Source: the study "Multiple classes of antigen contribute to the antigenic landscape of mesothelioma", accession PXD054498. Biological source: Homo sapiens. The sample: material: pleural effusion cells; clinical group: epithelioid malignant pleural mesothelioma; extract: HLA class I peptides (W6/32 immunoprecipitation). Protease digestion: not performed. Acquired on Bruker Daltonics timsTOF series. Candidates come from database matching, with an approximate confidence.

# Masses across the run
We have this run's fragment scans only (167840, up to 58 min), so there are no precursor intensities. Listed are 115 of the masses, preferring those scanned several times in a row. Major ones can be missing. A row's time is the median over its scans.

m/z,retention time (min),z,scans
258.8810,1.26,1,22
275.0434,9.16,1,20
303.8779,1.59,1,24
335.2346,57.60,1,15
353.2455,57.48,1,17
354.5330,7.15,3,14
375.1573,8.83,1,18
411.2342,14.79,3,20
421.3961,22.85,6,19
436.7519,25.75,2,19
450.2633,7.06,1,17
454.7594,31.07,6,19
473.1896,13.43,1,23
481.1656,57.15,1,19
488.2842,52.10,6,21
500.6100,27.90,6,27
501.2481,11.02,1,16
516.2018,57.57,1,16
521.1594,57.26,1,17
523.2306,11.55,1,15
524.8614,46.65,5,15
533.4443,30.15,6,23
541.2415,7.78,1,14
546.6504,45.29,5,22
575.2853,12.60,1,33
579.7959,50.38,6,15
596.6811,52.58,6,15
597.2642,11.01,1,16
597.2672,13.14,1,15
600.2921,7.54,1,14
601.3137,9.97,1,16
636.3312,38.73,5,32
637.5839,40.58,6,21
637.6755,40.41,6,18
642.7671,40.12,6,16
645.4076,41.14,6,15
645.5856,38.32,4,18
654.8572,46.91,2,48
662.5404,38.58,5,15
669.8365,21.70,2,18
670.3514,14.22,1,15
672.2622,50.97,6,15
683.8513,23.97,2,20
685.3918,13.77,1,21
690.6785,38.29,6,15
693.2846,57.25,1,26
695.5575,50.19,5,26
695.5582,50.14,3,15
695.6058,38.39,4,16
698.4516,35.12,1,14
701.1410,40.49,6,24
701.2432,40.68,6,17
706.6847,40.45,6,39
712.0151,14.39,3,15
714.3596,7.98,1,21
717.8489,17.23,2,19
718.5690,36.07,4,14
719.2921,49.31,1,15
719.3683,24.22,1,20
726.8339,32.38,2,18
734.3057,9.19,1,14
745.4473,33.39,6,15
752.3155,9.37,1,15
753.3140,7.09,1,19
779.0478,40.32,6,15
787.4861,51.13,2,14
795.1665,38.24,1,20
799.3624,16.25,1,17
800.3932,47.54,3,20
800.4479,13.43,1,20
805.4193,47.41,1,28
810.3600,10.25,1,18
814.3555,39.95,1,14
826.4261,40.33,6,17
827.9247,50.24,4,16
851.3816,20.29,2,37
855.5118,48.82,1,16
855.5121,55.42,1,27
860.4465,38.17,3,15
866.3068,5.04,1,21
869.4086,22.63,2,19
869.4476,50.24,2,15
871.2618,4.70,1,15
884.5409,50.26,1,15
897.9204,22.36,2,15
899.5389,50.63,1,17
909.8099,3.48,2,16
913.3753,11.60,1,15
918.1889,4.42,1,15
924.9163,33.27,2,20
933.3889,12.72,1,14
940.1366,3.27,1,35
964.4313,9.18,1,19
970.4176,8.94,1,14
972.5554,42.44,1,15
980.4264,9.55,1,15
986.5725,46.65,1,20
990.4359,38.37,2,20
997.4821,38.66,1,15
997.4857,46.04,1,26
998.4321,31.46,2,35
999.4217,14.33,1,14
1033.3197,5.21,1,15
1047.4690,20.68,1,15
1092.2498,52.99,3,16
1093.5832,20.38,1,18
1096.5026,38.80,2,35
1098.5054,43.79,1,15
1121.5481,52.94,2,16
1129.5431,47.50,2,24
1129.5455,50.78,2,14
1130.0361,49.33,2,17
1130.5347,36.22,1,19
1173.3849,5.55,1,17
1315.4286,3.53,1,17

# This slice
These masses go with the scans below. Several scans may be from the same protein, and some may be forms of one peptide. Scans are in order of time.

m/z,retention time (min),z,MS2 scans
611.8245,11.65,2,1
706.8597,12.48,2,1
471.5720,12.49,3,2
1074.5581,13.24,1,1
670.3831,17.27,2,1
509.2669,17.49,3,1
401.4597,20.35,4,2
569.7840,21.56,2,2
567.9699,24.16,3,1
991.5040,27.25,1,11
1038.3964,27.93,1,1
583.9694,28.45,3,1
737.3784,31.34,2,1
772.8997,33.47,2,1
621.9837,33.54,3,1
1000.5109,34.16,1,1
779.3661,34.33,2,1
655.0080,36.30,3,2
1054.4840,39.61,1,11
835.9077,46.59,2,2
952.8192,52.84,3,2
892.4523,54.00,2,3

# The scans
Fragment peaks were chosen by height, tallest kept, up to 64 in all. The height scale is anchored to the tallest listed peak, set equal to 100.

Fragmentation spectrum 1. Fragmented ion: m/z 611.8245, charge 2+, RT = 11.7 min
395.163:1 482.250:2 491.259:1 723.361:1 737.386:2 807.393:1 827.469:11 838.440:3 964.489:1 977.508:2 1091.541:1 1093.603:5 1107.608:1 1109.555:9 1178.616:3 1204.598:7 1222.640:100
Ranking:
1. EVRTGTYRQL | good, 85%
Protein: Tubulin alpha-1B chain (TUBA1B, P68363) (or a close relative)
Ions assigned: b8++ = 482.250, y6+ = 737.386, b7+ = 807.393, y7+ = 838.440, y8-NH3+ = 977.508, b9+ = 1091.541, y9+ = 1093.603, precursor+ = 1222.640

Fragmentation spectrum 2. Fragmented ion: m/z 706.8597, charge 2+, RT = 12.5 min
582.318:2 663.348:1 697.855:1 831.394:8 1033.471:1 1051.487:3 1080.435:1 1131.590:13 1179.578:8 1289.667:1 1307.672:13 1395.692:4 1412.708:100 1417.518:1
Ranking:
1. MERLSVDYGKKS | good, 90%
Protein: Tubulin alpha-1B chain (TUBA1B, P68363) (or a close relative)
Ions assigned: y5+ = 582.318, precursor-H2O++ = 697.855, b7+ = 831.394, b9-H2O+ = 1033.471, b9+ = 1051.487, b10+ = 1179.578, b11-H2O+ = 1289.667, b11+ = 1307.672, precursor+ = 1412.708

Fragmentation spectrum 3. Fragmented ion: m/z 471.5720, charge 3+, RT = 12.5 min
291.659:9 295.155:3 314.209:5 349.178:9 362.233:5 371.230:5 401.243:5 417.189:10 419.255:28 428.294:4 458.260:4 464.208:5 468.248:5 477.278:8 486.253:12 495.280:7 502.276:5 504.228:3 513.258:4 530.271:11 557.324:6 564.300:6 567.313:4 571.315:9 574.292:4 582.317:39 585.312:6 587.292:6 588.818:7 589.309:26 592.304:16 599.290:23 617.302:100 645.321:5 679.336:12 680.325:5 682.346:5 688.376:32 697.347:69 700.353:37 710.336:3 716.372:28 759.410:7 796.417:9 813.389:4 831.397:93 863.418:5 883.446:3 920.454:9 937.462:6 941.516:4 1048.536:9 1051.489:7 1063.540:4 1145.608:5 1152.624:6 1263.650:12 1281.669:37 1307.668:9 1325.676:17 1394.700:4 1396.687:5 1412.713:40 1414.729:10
Same neutral mass as scan 2, at another charge and at about the same time. The peaks in common include scan 2's b7+, b9+, b11+ and y5+.
Ranking:
1. MERLSVDYGKKS | firm, 99%
Protein: Tubulin alpha-1B chain (TUBA1B, P68363) (or a close relative)
Ions assigned: y6++ = 349.178, y3+ = 362.233, y4-H2O+ = 401.243, b3+ = 417.189, y4+ = 419.255, int(DYGK) = 464.208, int(YGKK) = 477.278, a4+ = 502.276, b4+ = 530.271, y5+ = 582.317, a5+ = 589.309, b5-H2O+ = 599.290, b5+ = 617.302, y6-H2O+ = 679.336, y6-NH3+ = 680.325, a6+ = 688.376, y6+ = 697.347, b6+ = 716.372, y7+ = 796.417, b7-H2O+ = 813.389, b7+ = 831.397, y8+ = 883.446, b9+ = 1051.489, y10+ = 1152.624, y11-H2O+ = 1263.650, y11+ = 1281.669, b11+ = 1307.668, precursor+ = 1412.713

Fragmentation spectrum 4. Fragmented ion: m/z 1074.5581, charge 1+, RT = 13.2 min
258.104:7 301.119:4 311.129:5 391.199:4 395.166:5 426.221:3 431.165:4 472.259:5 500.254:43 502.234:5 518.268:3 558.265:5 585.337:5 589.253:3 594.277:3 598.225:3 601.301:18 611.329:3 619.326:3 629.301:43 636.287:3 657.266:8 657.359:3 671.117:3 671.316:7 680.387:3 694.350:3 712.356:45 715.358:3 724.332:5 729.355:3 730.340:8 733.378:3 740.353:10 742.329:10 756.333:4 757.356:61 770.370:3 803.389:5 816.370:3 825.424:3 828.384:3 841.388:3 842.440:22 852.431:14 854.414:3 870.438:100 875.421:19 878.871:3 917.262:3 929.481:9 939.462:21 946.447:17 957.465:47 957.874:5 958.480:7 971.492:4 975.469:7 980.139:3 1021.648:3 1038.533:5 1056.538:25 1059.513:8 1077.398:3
Ranking:
1. KAYHEQLSV | firm, 99%
Protein: Tubulin alpha-1B chain (TUBA1B, P68363) (or a close relative)
Ions assigned: int(EQ) = 258.104, int(HEQ) = 395.166, a4+ = 472.259, b4+ = 500.254, y5-NH3+ = 558.265, a5+ = 601.301, b5+ = 629.301, y6-H2O+ = 694.350, y6+ = 712.356, a6+ = 729.355, b6+ = 757.356, a7+ = 842.440, b7-H2O+ = 852.431, b7+ = 870.438, y7+ = 875.421, a8+ = 929.481, b8-H2O+ = 939.462, y8+ = 946.447, b8+ = 957.465, b8+ isotope = 958.480, precursor-H2O+ = 1056.538

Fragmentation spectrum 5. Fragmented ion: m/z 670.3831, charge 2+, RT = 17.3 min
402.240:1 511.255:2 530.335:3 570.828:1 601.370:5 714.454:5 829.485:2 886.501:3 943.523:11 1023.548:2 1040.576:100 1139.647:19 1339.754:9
Ranking:
1. TVVPGGDLAKVQR | firm, 99%
Protein: Tubulin alpha-1B chain (TUBA1B, P68363) (or a close relative)
Ions assigned: y3+ = 402.240, y4+ = 530.335, y5+ = 601.370, y6+ = 714.454, y7+ = 829.485, y8+ = 886.501, y9+ = 943.523, y10-NH3+ = 1023.548, y10+ = 1040.576, y11+ = 1139.647, precursor+ = 1339.754

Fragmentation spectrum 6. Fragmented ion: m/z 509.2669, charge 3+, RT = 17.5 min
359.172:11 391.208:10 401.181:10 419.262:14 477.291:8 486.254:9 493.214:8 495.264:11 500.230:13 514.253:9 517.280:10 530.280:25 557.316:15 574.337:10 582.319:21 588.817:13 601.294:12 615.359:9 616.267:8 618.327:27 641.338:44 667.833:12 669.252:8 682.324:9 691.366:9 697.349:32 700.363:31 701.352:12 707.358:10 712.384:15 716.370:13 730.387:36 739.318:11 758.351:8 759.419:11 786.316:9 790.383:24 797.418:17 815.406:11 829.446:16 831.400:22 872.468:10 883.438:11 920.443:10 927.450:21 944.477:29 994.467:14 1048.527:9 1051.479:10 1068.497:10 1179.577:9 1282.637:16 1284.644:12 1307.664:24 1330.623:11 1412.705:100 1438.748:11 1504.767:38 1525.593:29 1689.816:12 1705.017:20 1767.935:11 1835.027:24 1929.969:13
Compared with scan 3, this peptide measures about 113.08 Da heavier. The peaks in common include that scan's y4+, y5+, y6+ and y8+. Shifted by that mass: that scan's b3+ to 530.280 (b4+ here), b5+ to 730.387 (b6+ here), b6+ to 829.446 (b7+ here), b7+ to 944.477 (b8+ here).
Ranking:
1. LMERLSVDYGKKS | firm, 99%
Protein: Tubulin alpha-1B chain (TUBA1B, P68363) (or a close relative)
Ions assigned: y4+ = 419.262, b4+ = 530.280, y5+ = 582.319, y11++ = 641.338, y6+ = 697.349, b6-H2O+ = 712.384, b6+ = 730.387, b7+ = 829.446, y8+ = 883.438, b8-NH3+ = 927.450, b8+ = 944.477, y12+ = 1412.705

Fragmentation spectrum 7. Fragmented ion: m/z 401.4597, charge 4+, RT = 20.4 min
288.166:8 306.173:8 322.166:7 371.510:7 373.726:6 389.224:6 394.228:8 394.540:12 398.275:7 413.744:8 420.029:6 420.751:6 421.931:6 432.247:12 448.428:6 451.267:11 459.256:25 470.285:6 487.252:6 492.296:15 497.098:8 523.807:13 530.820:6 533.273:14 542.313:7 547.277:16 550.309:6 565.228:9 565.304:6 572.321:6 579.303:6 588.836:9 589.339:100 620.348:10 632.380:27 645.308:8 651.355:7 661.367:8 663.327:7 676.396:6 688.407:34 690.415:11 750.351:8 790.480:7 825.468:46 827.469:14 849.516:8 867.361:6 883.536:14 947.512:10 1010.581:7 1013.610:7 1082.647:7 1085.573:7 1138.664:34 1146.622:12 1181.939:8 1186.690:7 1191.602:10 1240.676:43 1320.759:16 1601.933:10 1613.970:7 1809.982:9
Ranking:
1. FSETGAGKHVPRAVF | firm, 99%
Protein: Tubulin alpha-1B chain (TUBA1B, P68363) (or a close relative)
Ions assigned: y4+ = 492.296, b11-H2O++ = 547.277, y5-NH3+ = 572.321, y5+ = 589.339, y12++ = 620.348, y6+ = 688.407, y7+ = 825.468, y9+ = 1010.581, y11+ = 1138.664

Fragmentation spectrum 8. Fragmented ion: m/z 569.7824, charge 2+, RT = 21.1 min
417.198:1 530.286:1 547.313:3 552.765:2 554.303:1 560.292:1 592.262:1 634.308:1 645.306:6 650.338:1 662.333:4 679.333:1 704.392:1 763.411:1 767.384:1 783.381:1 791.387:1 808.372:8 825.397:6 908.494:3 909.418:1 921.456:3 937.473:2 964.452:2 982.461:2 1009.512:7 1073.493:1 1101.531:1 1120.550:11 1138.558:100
Ranking:
1. EAIYDICRR | firm, 99%
Protein: Tubulin alpha-1B chain (TUBA1B, P68363) (or a close relative)
Ions assigned: y3-NH3+ = 417.198, y4-NH3+ = 530.286, y4+ = 547.313, b5+ = 592.262, y5-NH3+ = 645.306, y5+ = 662.333, b7+ = 808.372, y6+ = 825.397, y7-NH3+ = 921.456, b8+ = 964.452, y8+ = 1009.512, precursor+ = 1138.558

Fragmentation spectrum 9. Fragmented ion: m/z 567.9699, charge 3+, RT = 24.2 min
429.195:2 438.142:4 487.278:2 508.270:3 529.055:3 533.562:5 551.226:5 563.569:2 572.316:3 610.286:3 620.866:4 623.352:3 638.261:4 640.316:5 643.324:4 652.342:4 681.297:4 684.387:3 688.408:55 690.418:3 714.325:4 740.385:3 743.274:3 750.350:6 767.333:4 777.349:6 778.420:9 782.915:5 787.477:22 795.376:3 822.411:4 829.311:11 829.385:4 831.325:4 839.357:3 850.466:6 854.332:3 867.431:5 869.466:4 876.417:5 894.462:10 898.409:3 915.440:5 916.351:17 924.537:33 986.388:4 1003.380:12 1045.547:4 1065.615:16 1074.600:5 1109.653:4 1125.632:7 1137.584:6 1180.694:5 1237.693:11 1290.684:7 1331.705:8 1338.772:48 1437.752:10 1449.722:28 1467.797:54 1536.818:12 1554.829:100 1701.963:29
Against scan 7, the neutral mass is about 99.08 Da heavier. Shifted by that mass: scan 7's y5+ to 688.408 (y6+ here), y6+ to 787.477 (y7+ here), y7+ to 924.537 (y8+ here), y9+ to 1109.653 (y10+ here).
Ranking:
1. FSETGAGKHVPRAVFV | firm, 99%
Protein: Tubulin alpha-1B chain (TUBA1B, P68363) (or a close relative)
Ions assigned: y6+ = 688.408, y7+ = 787.477, b9-NH3+ = 898.409, y8+ = 924.537, y10+ = 1109.653, y11+ = 1180.694, b14+ = 1437.752, y14+ = 1467.797, y15-H2O+ = 1536.818, y15+ = 1554.829

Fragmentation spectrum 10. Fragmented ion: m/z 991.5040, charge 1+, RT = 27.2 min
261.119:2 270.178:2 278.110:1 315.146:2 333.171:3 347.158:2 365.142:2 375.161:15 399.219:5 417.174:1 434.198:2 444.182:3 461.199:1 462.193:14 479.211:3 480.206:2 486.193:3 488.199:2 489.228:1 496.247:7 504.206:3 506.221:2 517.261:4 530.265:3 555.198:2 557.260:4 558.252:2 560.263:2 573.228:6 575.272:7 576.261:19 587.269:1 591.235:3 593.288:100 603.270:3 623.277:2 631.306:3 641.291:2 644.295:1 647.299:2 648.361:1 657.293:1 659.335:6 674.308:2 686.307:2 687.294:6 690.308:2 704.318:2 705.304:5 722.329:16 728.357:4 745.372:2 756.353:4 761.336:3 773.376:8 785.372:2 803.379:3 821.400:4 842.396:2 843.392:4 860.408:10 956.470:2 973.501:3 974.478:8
Ranking:
1. AVVEPYNSI | firm, 99%
Protein: Tubulin alpha-1B chain (TUBA1B, P68363) (or a close relative)
Ions assigned: int(PY) = 261.119, b3+ = 270.178, int(YN) = 278.110, y3+ = 333.171, int(YNS) = 365.142, int(PYN) = 375.161, b4+ = 399.219, int(PYNS) = 462.193, y4-NH3+ = 479.211, y4-NH3+ isotope = 480.206, int(VEPY) = 489.228, int(EPYN) = 504.206, y5-H2O+ = 575.272, y5-NH3+ = 576.261, y5+ = 593.288, b6+ = 659.335, y6-H2O+ = 704.318, y6-NH3+ = 705.304, y6+ = 722.329, a7+ = 745.372, b7-NH3+ = 756.353, b7+ = 773.376, y7-H2O+ = 803.379, y7+ = 821.400, b8-H2O+ = 842.396, b8-NH3+ = 843.392, b8+ = 860.408, precursor-H2O+ = 973.501, precursor-NH3+ = 974.478

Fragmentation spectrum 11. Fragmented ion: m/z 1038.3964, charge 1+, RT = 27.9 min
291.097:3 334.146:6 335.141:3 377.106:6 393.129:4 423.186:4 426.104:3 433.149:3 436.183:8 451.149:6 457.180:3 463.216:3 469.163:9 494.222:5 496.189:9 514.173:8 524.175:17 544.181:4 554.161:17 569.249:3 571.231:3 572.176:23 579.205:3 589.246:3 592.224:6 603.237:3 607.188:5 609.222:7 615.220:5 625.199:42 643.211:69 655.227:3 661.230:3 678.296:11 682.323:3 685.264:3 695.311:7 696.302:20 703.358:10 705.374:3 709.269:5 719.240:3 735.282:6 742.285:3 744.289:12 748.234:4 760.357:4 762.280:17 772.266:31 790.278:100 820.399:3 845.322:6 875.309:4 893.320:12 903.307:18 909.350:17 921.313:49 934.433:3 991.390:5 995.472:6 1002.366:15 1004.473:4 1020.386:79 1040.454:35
Ranking:
1. EHSDCAFMV | firm, 99%
Protein: Tubulin alpha-1B chain (TUBA1B, P68363) (or a close relative)
Ions assigned: int(SDCA) = 377.106, b4-H2O+ = 451.149, b4+ = 469.163, a5+ = 544.181, b5-H2O+ = 554.161, b5+ = 572.176, a6+ = 615.220, b6-H2O+ = 625.199, b6+ = 643.211, y6+ = 685.264, a7+ = 762.280, b7-H2O+ = 772.266, b7+ = 790.278, a8+ = 893.320, b8-H2O+ = 903.307, y8+ = 909.350, b8+ = 921.313, precursor-H2O+ = 1020.386

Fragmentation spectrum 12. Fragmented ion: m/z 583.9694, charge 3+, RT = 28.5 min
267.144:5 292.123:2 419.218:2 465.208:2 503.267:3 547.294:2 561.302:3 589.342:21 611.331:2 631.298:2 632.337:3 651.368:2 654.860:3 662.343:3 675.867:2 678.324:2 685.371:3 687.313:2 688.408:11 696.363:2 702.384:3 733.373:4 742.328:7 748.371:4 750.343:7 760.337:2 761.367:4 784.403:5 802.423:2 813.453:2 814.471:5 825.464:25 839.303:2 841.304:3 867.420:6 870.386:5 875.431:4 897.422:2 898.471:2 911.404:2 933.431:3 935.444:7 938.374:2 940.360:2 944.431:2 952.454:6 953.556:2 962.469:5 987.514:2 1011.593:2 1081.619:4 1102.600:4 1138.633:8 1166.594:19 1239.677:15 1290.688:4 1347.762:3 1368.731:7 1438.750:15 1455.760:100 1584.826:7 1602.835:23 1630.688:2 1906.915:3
Against scan 7, this peptide measures about 147.08 Da heavier. Shared peaks include scan 7's y5+, y6+ and y7+.
Ranking:
1. FFSETGAGKHVPRAVF | firm, 99%
Protein: Tubulin alpha-1B chain (TUBA1B, P68363) (or a close relative)
Ions assigned: a2+ = 267.144, y11-NH3++ = 561.302, y5+ = 589.342, y12-H2O++ = 611.331, y13-H2O++ = 675.867, y6+ = 688.408, b15-NH3++ = 784.403, y7+ = 825.464, y8+ = 953.556, y10+ = 1081.619, y11+ = 1138.633, y12+ = 1239.677, y13+ = 1368.731, y14-NH3+ = 1438.750, y14+ = 1455.760, b15+ = 1584.826, y15+ = 1602.835

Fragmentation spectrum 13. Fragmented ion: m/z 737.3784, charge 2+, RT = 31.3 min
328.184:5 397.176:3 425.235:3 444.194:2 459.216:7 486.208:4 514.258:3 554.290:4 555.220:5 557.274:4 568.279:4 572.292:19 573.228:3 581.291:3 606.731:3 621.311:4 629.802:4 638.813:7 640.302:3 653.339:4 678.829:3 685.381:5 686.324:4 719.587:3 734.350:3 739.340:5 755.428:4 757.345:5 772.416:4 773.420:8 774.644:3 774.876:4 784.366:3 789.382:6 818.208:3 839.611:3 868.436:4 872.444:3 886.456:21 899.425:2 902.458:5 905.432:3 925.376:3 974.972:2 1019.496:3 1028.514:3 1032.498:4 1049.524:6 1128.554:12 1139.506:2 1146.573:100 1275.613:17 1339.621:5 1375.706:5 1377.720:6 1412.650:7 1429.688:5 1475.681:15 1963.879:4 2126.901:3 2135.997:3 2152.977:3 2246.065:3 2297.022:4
Ranking:
1. VVEPYNSILTTHT | firm, 99%
Protein: Tubulin alpha-1B chain (TUBA1B, P68363) (or a close relative)
Ions assigned: b3+ = 328.184, b4+ = 425.235, y4+ = 459.216, y5-H2O+ = 554.290, y5+ = 572.292, y11-NH3++ = 629.802, y12-H2O++ = 678.829, y6+ = 685.381, y7+ = 772.416, b7+ = 789.382, y8-H2O+ = 868.436, y8+ = 886.456, b8+ = 902.458, y9-NH3+ = 1032.498, y9+ = 1049.524, y10-H2O+ = 1128.554, y10+ = 1146.573, y11+ = 1275.613

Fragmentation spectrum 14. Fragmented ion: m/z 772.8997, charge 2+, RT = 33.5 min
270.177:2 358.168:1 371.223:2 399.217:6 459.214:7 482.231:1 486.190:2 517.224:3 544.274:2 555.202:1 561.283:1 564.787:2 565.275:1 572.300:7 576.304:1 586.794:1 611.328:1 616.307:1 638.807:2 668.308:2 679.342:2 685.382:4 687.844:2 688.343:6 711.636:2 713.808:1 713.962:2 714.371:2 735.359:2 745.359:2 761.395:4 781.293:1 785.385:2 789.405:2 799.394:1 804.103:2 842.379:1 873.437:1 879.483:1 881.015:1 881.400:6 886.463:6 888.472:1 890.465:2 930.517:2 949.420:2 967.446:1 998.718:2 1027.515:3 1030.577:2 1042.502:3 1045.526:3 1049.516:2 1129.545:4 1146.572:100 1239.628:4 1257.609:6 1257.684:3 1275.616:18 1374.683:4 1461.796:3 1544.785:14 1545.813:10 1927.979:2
Relative to scan 13, this peptide measures about 71.04 Da heavier. The peaks in common include scan 13's y4+, y5+, y6+, y8+, y9+, y10+ and y11+. Moved by the same mass: that scan's b3+ to 399.217 (b4+ here).
Ranking:
1. AVVEPYNSILTTHT | firm, 99%
Protein: Tubulin alpha-1B chain (TUBA1B, P68363) (or a close relative)
Ions assigned: b3+ = 270.177, y3+ = 358.168, a4+ = 371.223, b4+ = 399.217, y4+ = 459.214, y10-H2O++ = 564.787, y10-NH3++ = 565.275, y5+ = 572.300, y12-NH3++ = 679.342, y6+ = 685.382, y12++ = 687.844, y8+ = 886.463, y9+ = 1049.516, y10-NH3+ = 1129.545, y10+ = 1146.572, y11-H2O+ = 1257.609, y11+ = 1275.616, y12+ = 1374.683, precursor+ = 1544.785, precursor+ isotope = 1545.813

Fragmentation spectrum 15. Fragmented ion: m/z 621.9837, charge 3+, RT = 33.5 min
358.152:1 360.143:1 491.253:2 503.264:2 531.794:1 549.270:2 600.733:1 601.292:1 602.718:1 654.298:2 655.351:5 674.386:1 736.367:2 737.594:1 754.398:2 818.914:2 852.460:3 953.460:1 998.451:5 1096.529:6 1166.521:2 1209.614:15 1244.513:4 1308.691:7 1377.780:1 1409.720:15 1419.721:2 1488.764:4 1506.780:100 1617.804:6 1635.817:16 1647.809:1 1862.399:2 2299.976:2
Ranking:
1. DLEPTVIDEVRTGTYR | firm, 99%
Protein: Tubulin alpha-1B chain (TUBA1B, P68363) (or a close relative)
Ions assigned: b3+ = 358.152, y8++ = 491.253, y6-NH3+ = 736.367, y7+ = 852.460, y9+ = 1096.529, y10+ = 1209.614, y11+ = 1308.691, y12+ = 1409.720, y13-H2O+ = 1488.764, y13+ = 1506.780, y14-H2O+ = 1617.804, y14+ = 1635.817

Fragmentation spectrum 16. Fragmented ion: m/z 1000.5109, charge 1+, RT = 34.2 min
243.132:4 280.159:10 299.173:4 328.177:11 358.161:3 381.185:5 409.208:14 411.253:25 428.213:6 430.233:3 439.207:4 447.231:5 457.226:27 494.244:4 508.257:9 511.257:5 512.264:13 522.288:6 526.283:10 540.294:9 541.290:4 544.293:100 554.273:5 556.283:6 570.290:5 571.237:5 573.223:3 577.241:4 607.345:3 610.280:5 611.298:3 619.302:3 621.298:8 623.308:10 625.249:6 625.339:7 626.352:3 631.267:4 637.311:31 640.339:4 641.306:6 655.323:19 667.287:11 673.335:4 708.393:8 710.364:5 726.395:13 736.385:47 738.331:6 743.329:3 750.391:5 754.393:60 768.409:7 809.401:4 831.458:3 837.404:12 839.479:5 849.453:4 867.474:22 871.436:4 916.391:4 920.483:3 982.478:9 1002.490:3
Ranking:
1. VDLEPTVID | firm, 98%
Protein: Tubulin alpha-1B chain (TUBA1B, P68363) (or a close relative)
Ions assigned: int(LE) = 243.132, int(DLE) = 358.161, int(PTVI) = 411.253, b4+ = 457.226, y5-H2O+ = 526.283, y5+ = 544.293, b5+ = 554.273, b6-H2O+ = 637.311, b6+ = 655.323, y6+ = 673.335, a7+ = 726.395, b7-H2O+ = 736.385, b7+ = 754.393, y7-H2O+ = 768.409, a8+ = 839.479, b8-H2O+ = 849.453, b8+ = 867.474

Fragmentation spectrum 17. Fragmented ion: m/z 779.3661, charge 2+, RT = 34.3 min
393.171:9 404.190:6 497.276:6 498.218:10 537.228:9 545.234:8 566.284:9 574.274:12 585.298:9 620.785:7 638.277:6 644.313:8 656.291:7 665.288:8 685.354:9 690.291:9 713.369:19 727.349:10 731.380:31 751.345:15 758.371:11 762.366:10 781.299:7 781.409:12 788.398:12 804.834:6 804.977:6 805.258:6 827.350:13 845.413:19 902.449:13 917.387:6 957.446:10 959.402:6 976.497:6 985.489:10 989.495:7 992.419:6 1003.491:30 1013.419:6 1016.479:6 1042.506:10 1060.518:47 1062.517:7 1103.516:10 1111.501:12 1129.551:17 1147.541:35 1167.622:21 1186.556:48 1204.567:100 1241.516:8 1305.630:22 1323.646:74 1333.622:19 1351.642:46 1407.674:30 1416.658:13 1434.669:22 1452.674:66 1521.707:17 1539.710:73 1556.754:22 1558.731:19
Ranking:
1. LVFHSFGGGTGSGFTS | firm, 99%
Protein: Tubulin alpha-1B chain (TUBA1B, P68363) (or a close relative)
Ions assigned: y4-H2O+ = 393.171, b4+ = 497.276, y5+ = 498.218, y6-H2O+ = 537.228, b12++ = 574.274, y7-H2O+ = 638.277, y7+ = 656.291, b6-H2O+ = 713.369, b6+ = 731.380, b7+ = 788.398, y10+ = 827.350, b8+ = 845.413, b9+ = 902.449, b10-H2O+ = 985.489, b10+ = 1003.491, b11-H2O+ = 1042.506, b11+ = 1060.518, b12-H2O+ = 1129.551, b12+ = 1147.541, b13-H2O+ = 1186.556, b13+ = 1204.567, a14+ = 1323.646, b14-H2O+ = 1333.622, b14+ = 1351.642, b15-H2O+ = 1434.669, b15+ = 1452.674

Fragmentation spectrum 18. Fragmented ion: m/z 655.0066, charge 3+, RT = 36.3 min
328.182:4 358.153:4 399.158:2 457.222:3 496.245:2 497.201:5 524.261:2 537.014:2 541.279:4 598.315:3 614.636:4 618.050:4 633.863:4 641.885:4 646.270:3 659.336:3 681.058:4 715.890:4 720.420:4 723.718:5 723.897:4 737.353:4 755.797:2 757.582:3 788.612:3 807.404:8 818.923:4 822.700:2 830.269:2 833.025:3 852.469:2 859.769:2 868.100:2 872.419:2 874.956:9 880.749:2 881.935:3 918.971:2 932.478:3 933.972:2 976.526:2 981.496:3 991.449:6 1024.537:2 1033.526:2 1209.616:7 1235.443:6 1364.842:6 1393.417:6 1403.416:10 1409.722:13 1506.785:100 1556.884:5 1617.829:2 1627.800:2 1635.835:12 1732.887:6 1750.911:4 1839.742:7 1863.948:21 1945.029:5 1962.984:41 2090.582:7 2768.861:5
Against scan 15, this peptide measures about 99.07 Da heavier. Recurring here: that scan's y7+, y10+, y12+, y13+ and y14+. Shifted by that mass: scan 15's b3+ to 457.222 (b4+ here).
Ranking:
1. VDLEPTVIDEVRTGTYR | firm, 99%
Protein: Tubulin alpha-1B chain (TUBA1B, P68363) (or a close relative)
Ions assigned: b3+ = 328.182, int(DLE) = 358.153, b4+ = 457.222, y4+ = 496.245, y7+ = 852.469, y15++ = 874.956, y16++ = 932.478, y8+ = 981.496, y10+ = 1209.616, y12+ = 1409.722, y13+ = 1506.785, y14-H2O+ = 1617.829, y14+ = 1635.835, y16+ = 1863.948, precursor+ = 1962.984

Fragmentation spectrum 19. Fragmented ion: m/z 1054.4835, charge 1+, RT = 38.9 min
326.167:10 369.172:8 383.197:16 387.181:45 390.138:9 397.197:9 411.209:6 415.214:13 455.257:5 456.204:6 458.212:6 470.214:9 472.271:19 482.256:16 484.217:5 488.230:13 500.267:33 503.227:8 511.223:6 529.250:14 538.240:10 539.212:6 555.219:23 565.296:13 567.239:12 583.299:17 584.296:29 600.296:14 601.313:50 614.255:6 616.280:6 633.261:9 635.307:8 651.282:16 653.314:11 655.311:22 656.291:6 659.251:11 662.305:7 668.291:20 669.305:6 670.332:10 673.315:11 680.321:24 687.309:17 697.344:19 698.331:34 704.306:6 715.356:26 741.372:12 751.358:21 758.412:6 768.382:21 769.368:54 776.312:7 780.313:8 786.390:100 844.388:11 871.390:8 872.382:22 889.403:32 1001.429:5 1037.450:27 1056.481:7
Ranking:
1. SVAEITNACF | firm, 99%
Protein: Tubulin alpha-1B chain (TUBA1B, P68363) (or a close relative)
Ions assigned: b4+ = 387.181, int(TNAC) = 390.138, int(AEIT) = 415.214, a5+ = 472.271, b5-H2O+ = 482.256, b5+ = 500.267, y5+ = 555.219, b6-H2O+ = 583.299, b6+ = 601.313, y6-NH3+ = 651.282, y6+ = 668.291, y6+ isotope = 669.305, b7-H2O+ = 697.344, b7-NH3+ = 698.331, b7+ = 715.356, b8-H2O+ = 768.382, b8-NH3+ = 769.368, y7-NH3+ = 780.313, b8+ = 786.390, b9-H2O+ = 871.390, b9-NH3+ = 872.382, b9+ = 889.403, precursor-NH3+ = 1037.450

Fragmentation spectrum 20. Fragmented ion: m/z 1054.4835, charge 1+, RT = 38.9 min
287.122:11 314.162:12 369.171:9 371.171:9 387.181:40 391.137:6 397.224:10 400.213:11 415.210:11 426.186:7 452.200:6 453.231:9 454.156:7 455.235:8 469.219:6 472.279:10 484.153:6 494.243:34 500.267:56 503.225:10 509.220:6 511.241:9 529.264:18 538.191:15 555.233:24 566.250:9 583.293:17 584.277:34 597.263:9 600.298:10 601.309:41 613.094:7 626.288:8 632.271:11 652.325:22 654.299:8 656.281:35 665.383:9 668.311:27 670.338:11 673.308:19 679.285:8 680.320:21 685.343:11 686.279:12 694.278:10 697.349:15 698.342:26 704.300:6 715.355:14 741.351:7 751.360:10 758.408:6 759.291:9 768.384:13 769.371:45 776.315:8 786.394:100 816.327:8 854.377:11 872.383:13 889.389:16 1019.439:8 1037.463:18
Same precursor as scan 19 and at about the same time. The peaks in common include that scan's b4+, b5+, b6+, b7+, b8+, b9+ and y5+.
Ranking:
1. SVAEITNACF | firm, 99%
Protein: Tubulin alpha-1B chain (TUBA1B, P68363) (or a close relative)
Ions assigned: b4+ = 387.181, int(ITNA) = 400.213, int(AEIT) = 415.210, y4+ = 454.156, a5+ = 472.279, b5+ = 500.267, y5-NH3+ = 538.191, y5+ = 555.233, b6-H2O+ = 583.293, b6+ = 601.309, y6+ = 668.311, b7-H2O+ = 697.349, b7-NH3+ = 698.342, b7+ = 715.355, a8+ = 758.408, b8-H2O+ = 768.384, b8-NH3+ = 769.371, b8+ = 786.394, b9-NH3+ = 872.383, b9+ = 889.389, precursor-NH3+ = 1037.463

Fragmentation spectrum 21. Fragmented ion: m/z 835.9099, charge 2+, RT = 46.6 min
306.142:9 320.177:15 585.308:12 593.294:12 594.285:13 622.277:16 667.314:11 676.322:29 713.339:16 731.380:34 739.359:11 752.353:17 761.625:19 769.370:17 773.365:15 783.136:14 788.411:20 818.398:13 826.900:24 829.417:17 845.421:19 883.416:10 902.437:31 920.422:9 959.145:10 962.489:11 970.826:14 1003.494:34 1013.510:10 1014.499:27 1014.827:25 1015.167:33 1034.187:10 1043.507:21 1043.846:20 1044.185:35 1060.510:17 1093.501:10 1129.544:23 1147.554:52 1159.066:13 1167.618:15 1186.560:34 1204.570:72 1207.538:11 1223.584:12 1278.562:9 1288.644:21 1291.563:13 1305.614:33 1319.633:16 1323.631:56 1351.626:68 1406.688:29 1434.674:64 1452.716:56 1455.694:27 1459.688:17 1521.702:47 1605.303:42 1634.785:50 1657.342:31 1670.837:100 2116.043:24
Compared with scan 17, this peptide measures about 113.09 Da heavier. Shared peaks include that scan's b7+, b8+, b9+, b10+, b11+, b12+, b13+ and b14+. Shifted by that mass: scan 17's y7+ to 769.370 (y8+ here).
Ranking:
1. LVFHSFGGGTGSGFTSL | firm, 99%
Protein: Tubulin alpha-1B chain (TUBA1B, P68363) (or a close relative)
Ions assigned: int(GFT) = 306.142, y3+ = 320.177, y6-H2O+ = 593.294, b14-H2O++ = 667.314, b14++ = 676.322, b6+ = 731.380, y8+ = 769.370, b7+ = 788.411, precursor-H2O++ = 826.900, b8+ = 845.421, y10+ = 883.416, b9+ = 902.437, b10+ = 1003.494, b11+ = 1060.510, b12-H2O+ = 1129.544, b12+ = 1147.554, b13-H2O+ = 1186.560, b13+ = 1204.570, a14+ = 1323.631, b14+ = 1351.626, b15-H2O+ = 1434.674, b15+ = 1452.716, b16-H2O+ = 1521.702

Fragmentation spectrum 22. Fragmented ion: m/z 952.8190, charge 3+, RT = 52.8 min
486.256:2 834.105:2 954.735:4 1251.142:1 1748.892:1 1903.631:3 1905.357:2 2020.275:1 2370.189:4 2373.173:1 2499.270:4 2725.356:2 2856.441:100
Ranking:
1. DLEPTVIDEVRTGTYRQLFHPEQL | tentative, 60%
Protein: Tubulin alpha-1B chain (TUBA1B, P68363) (or a close relative), if the peptide is right
Ions assigned: y4+ = 486.256, y21+ = 2499.270, b23+ = 2725.356, precursor+ = 2856.441

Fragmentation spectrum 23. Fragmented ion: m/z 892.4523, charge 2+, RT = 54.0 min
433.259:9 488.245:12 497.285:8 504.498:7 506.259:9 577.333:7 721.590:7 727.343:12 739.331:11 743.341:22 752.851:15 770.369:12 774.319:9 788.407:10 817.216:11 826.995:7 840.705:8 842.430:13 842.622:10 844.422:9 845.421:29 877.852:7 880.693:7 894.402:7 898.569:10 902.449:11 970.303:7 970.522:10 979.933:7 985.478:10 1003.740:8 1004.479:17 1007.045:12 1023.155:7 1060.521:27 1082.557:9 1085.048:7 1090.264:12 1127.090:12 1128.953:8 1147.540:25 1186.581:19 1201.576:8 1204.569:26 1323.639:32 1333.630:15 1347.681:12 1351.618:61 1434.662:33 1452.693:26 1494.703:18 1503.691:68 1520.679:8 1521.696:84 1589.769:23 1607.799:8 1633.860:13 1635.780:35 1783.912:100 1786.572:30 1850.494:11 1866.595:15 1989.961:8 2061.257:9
Relative to scan 21, the neutral mass is about 113.08 Da heavier. The peaks in common include scan 21's b7+, b8+, b9+, b11+, b12+, b13+, b14+ and b15+. Shifted by that mass: that scan's y3+ to 433.259 (y4+ here).
Ranking:
1. LVFHSFGGGTGSGFTSLL | firm, 99%
Protein: Tubulin alpha-1B chain (TUBA1B, P68363) (or a close relative)
Ions assigned: y4+ = 433.259, b4+ = 497.285, b16++ = 770.369, b7+ = 788.407, b8+ = 845.421, b9+ = 902.449, b10-H2O+ = 985.478, b11+ = 1060.521, b12+ = 1147.540, b13-H2O+ = 1186.581, b13+ = 1204.569, a14+ = 1323.639, b14-H2O+ = 1333.630, b14+ = 1351.618, b15-H2O+ = 1434.662, b15+ = 1452.693, b16-H2O+ = 1521.696, precursor+ = 1783.912

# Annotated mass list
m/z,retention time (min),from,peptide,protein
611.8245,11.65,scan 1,EVRTGTYRQL,TUBA1B (or a close relative)
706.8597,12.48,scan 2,MERLSVDYGKKS,TUBA1B (or a close relative)
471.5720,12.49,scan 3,MERLSVDYGKKS,TUBA1B (or a close relative)
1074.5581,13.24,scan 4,KAYHEQLSV,TUBA1B (or a close relative)
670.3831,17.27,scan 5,TVVPGGDLAKVQR,TUBA1B (or a close relative)
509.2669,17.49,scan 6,LMERLSVDYGKKS,TUBA1B (or a close relative)
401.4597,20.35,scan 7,FSETGAGKHVPRAVF,TUBA1B (or a close relative)
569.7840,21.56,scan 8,EAIYDICRR,TUBA1B (or a close relative)
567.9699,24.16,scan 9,FSETGAGKHVPRAVFV,TUBA1B (or a close relative)
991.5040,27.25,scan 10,AVVEPYNSI,TUBA1B (or a close relative)
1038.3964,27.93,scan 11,EHSDCAFMV,TUBA1B (or a close relative)
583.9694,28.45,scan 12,FFSETGAGKHVPRAVF,TUBA1B (or a close relative)
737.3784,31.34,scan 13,VVEPYNSILTTHT,TUBA1B (or a close relative)
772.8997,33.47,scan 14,AVVEPYNSILTTHT,TUBA1B (or a close relative)
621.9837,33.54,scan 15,DLEPTVIDEVRTGTYR,TUBA1B (or a close relative)
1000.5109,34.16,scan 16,VDLEPTVID,TUBA1B (or a close relative)
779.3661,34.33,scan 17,LVFHSFGGGTGSGFTS,TUBA1B (or a close relative)
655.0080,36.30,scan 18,VDLEPTVIDEVRTGTYR,TUBA1B (or a close relative)
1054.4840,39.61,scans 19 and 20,SVAEITNACF,TUBA1B (or a close relative)
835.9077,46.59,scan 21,LVFHSFGGGTGSGFTSL,TUBA1B (or a close relative)
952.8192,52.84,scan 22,DLEPTVIDEVRTGTYRQLFHPEQL (uncertain),"TUBA1B (or a close relative), if the peptide is right"
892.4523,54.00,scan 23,LVFHSFGGGTGSGFTSLL,TUBA1B (or a close relative)

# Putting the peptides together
- Scans 1, 2, 3, 4, 5, 6, 7, 8, 9, 10, 11, 12, 13, 14, 15, 16, 17, 18, 19, 20, 21 and 23: 20 peptides of Tubulin alpha-1B chain (TUBA1B, P68363). These scans cover residues 52-86, 136-165, 180-193, 196-204, 207-215, 280-296 and 361-373 of its 451 residues. Each could also come from a close relative. Scan 22 may belong here too.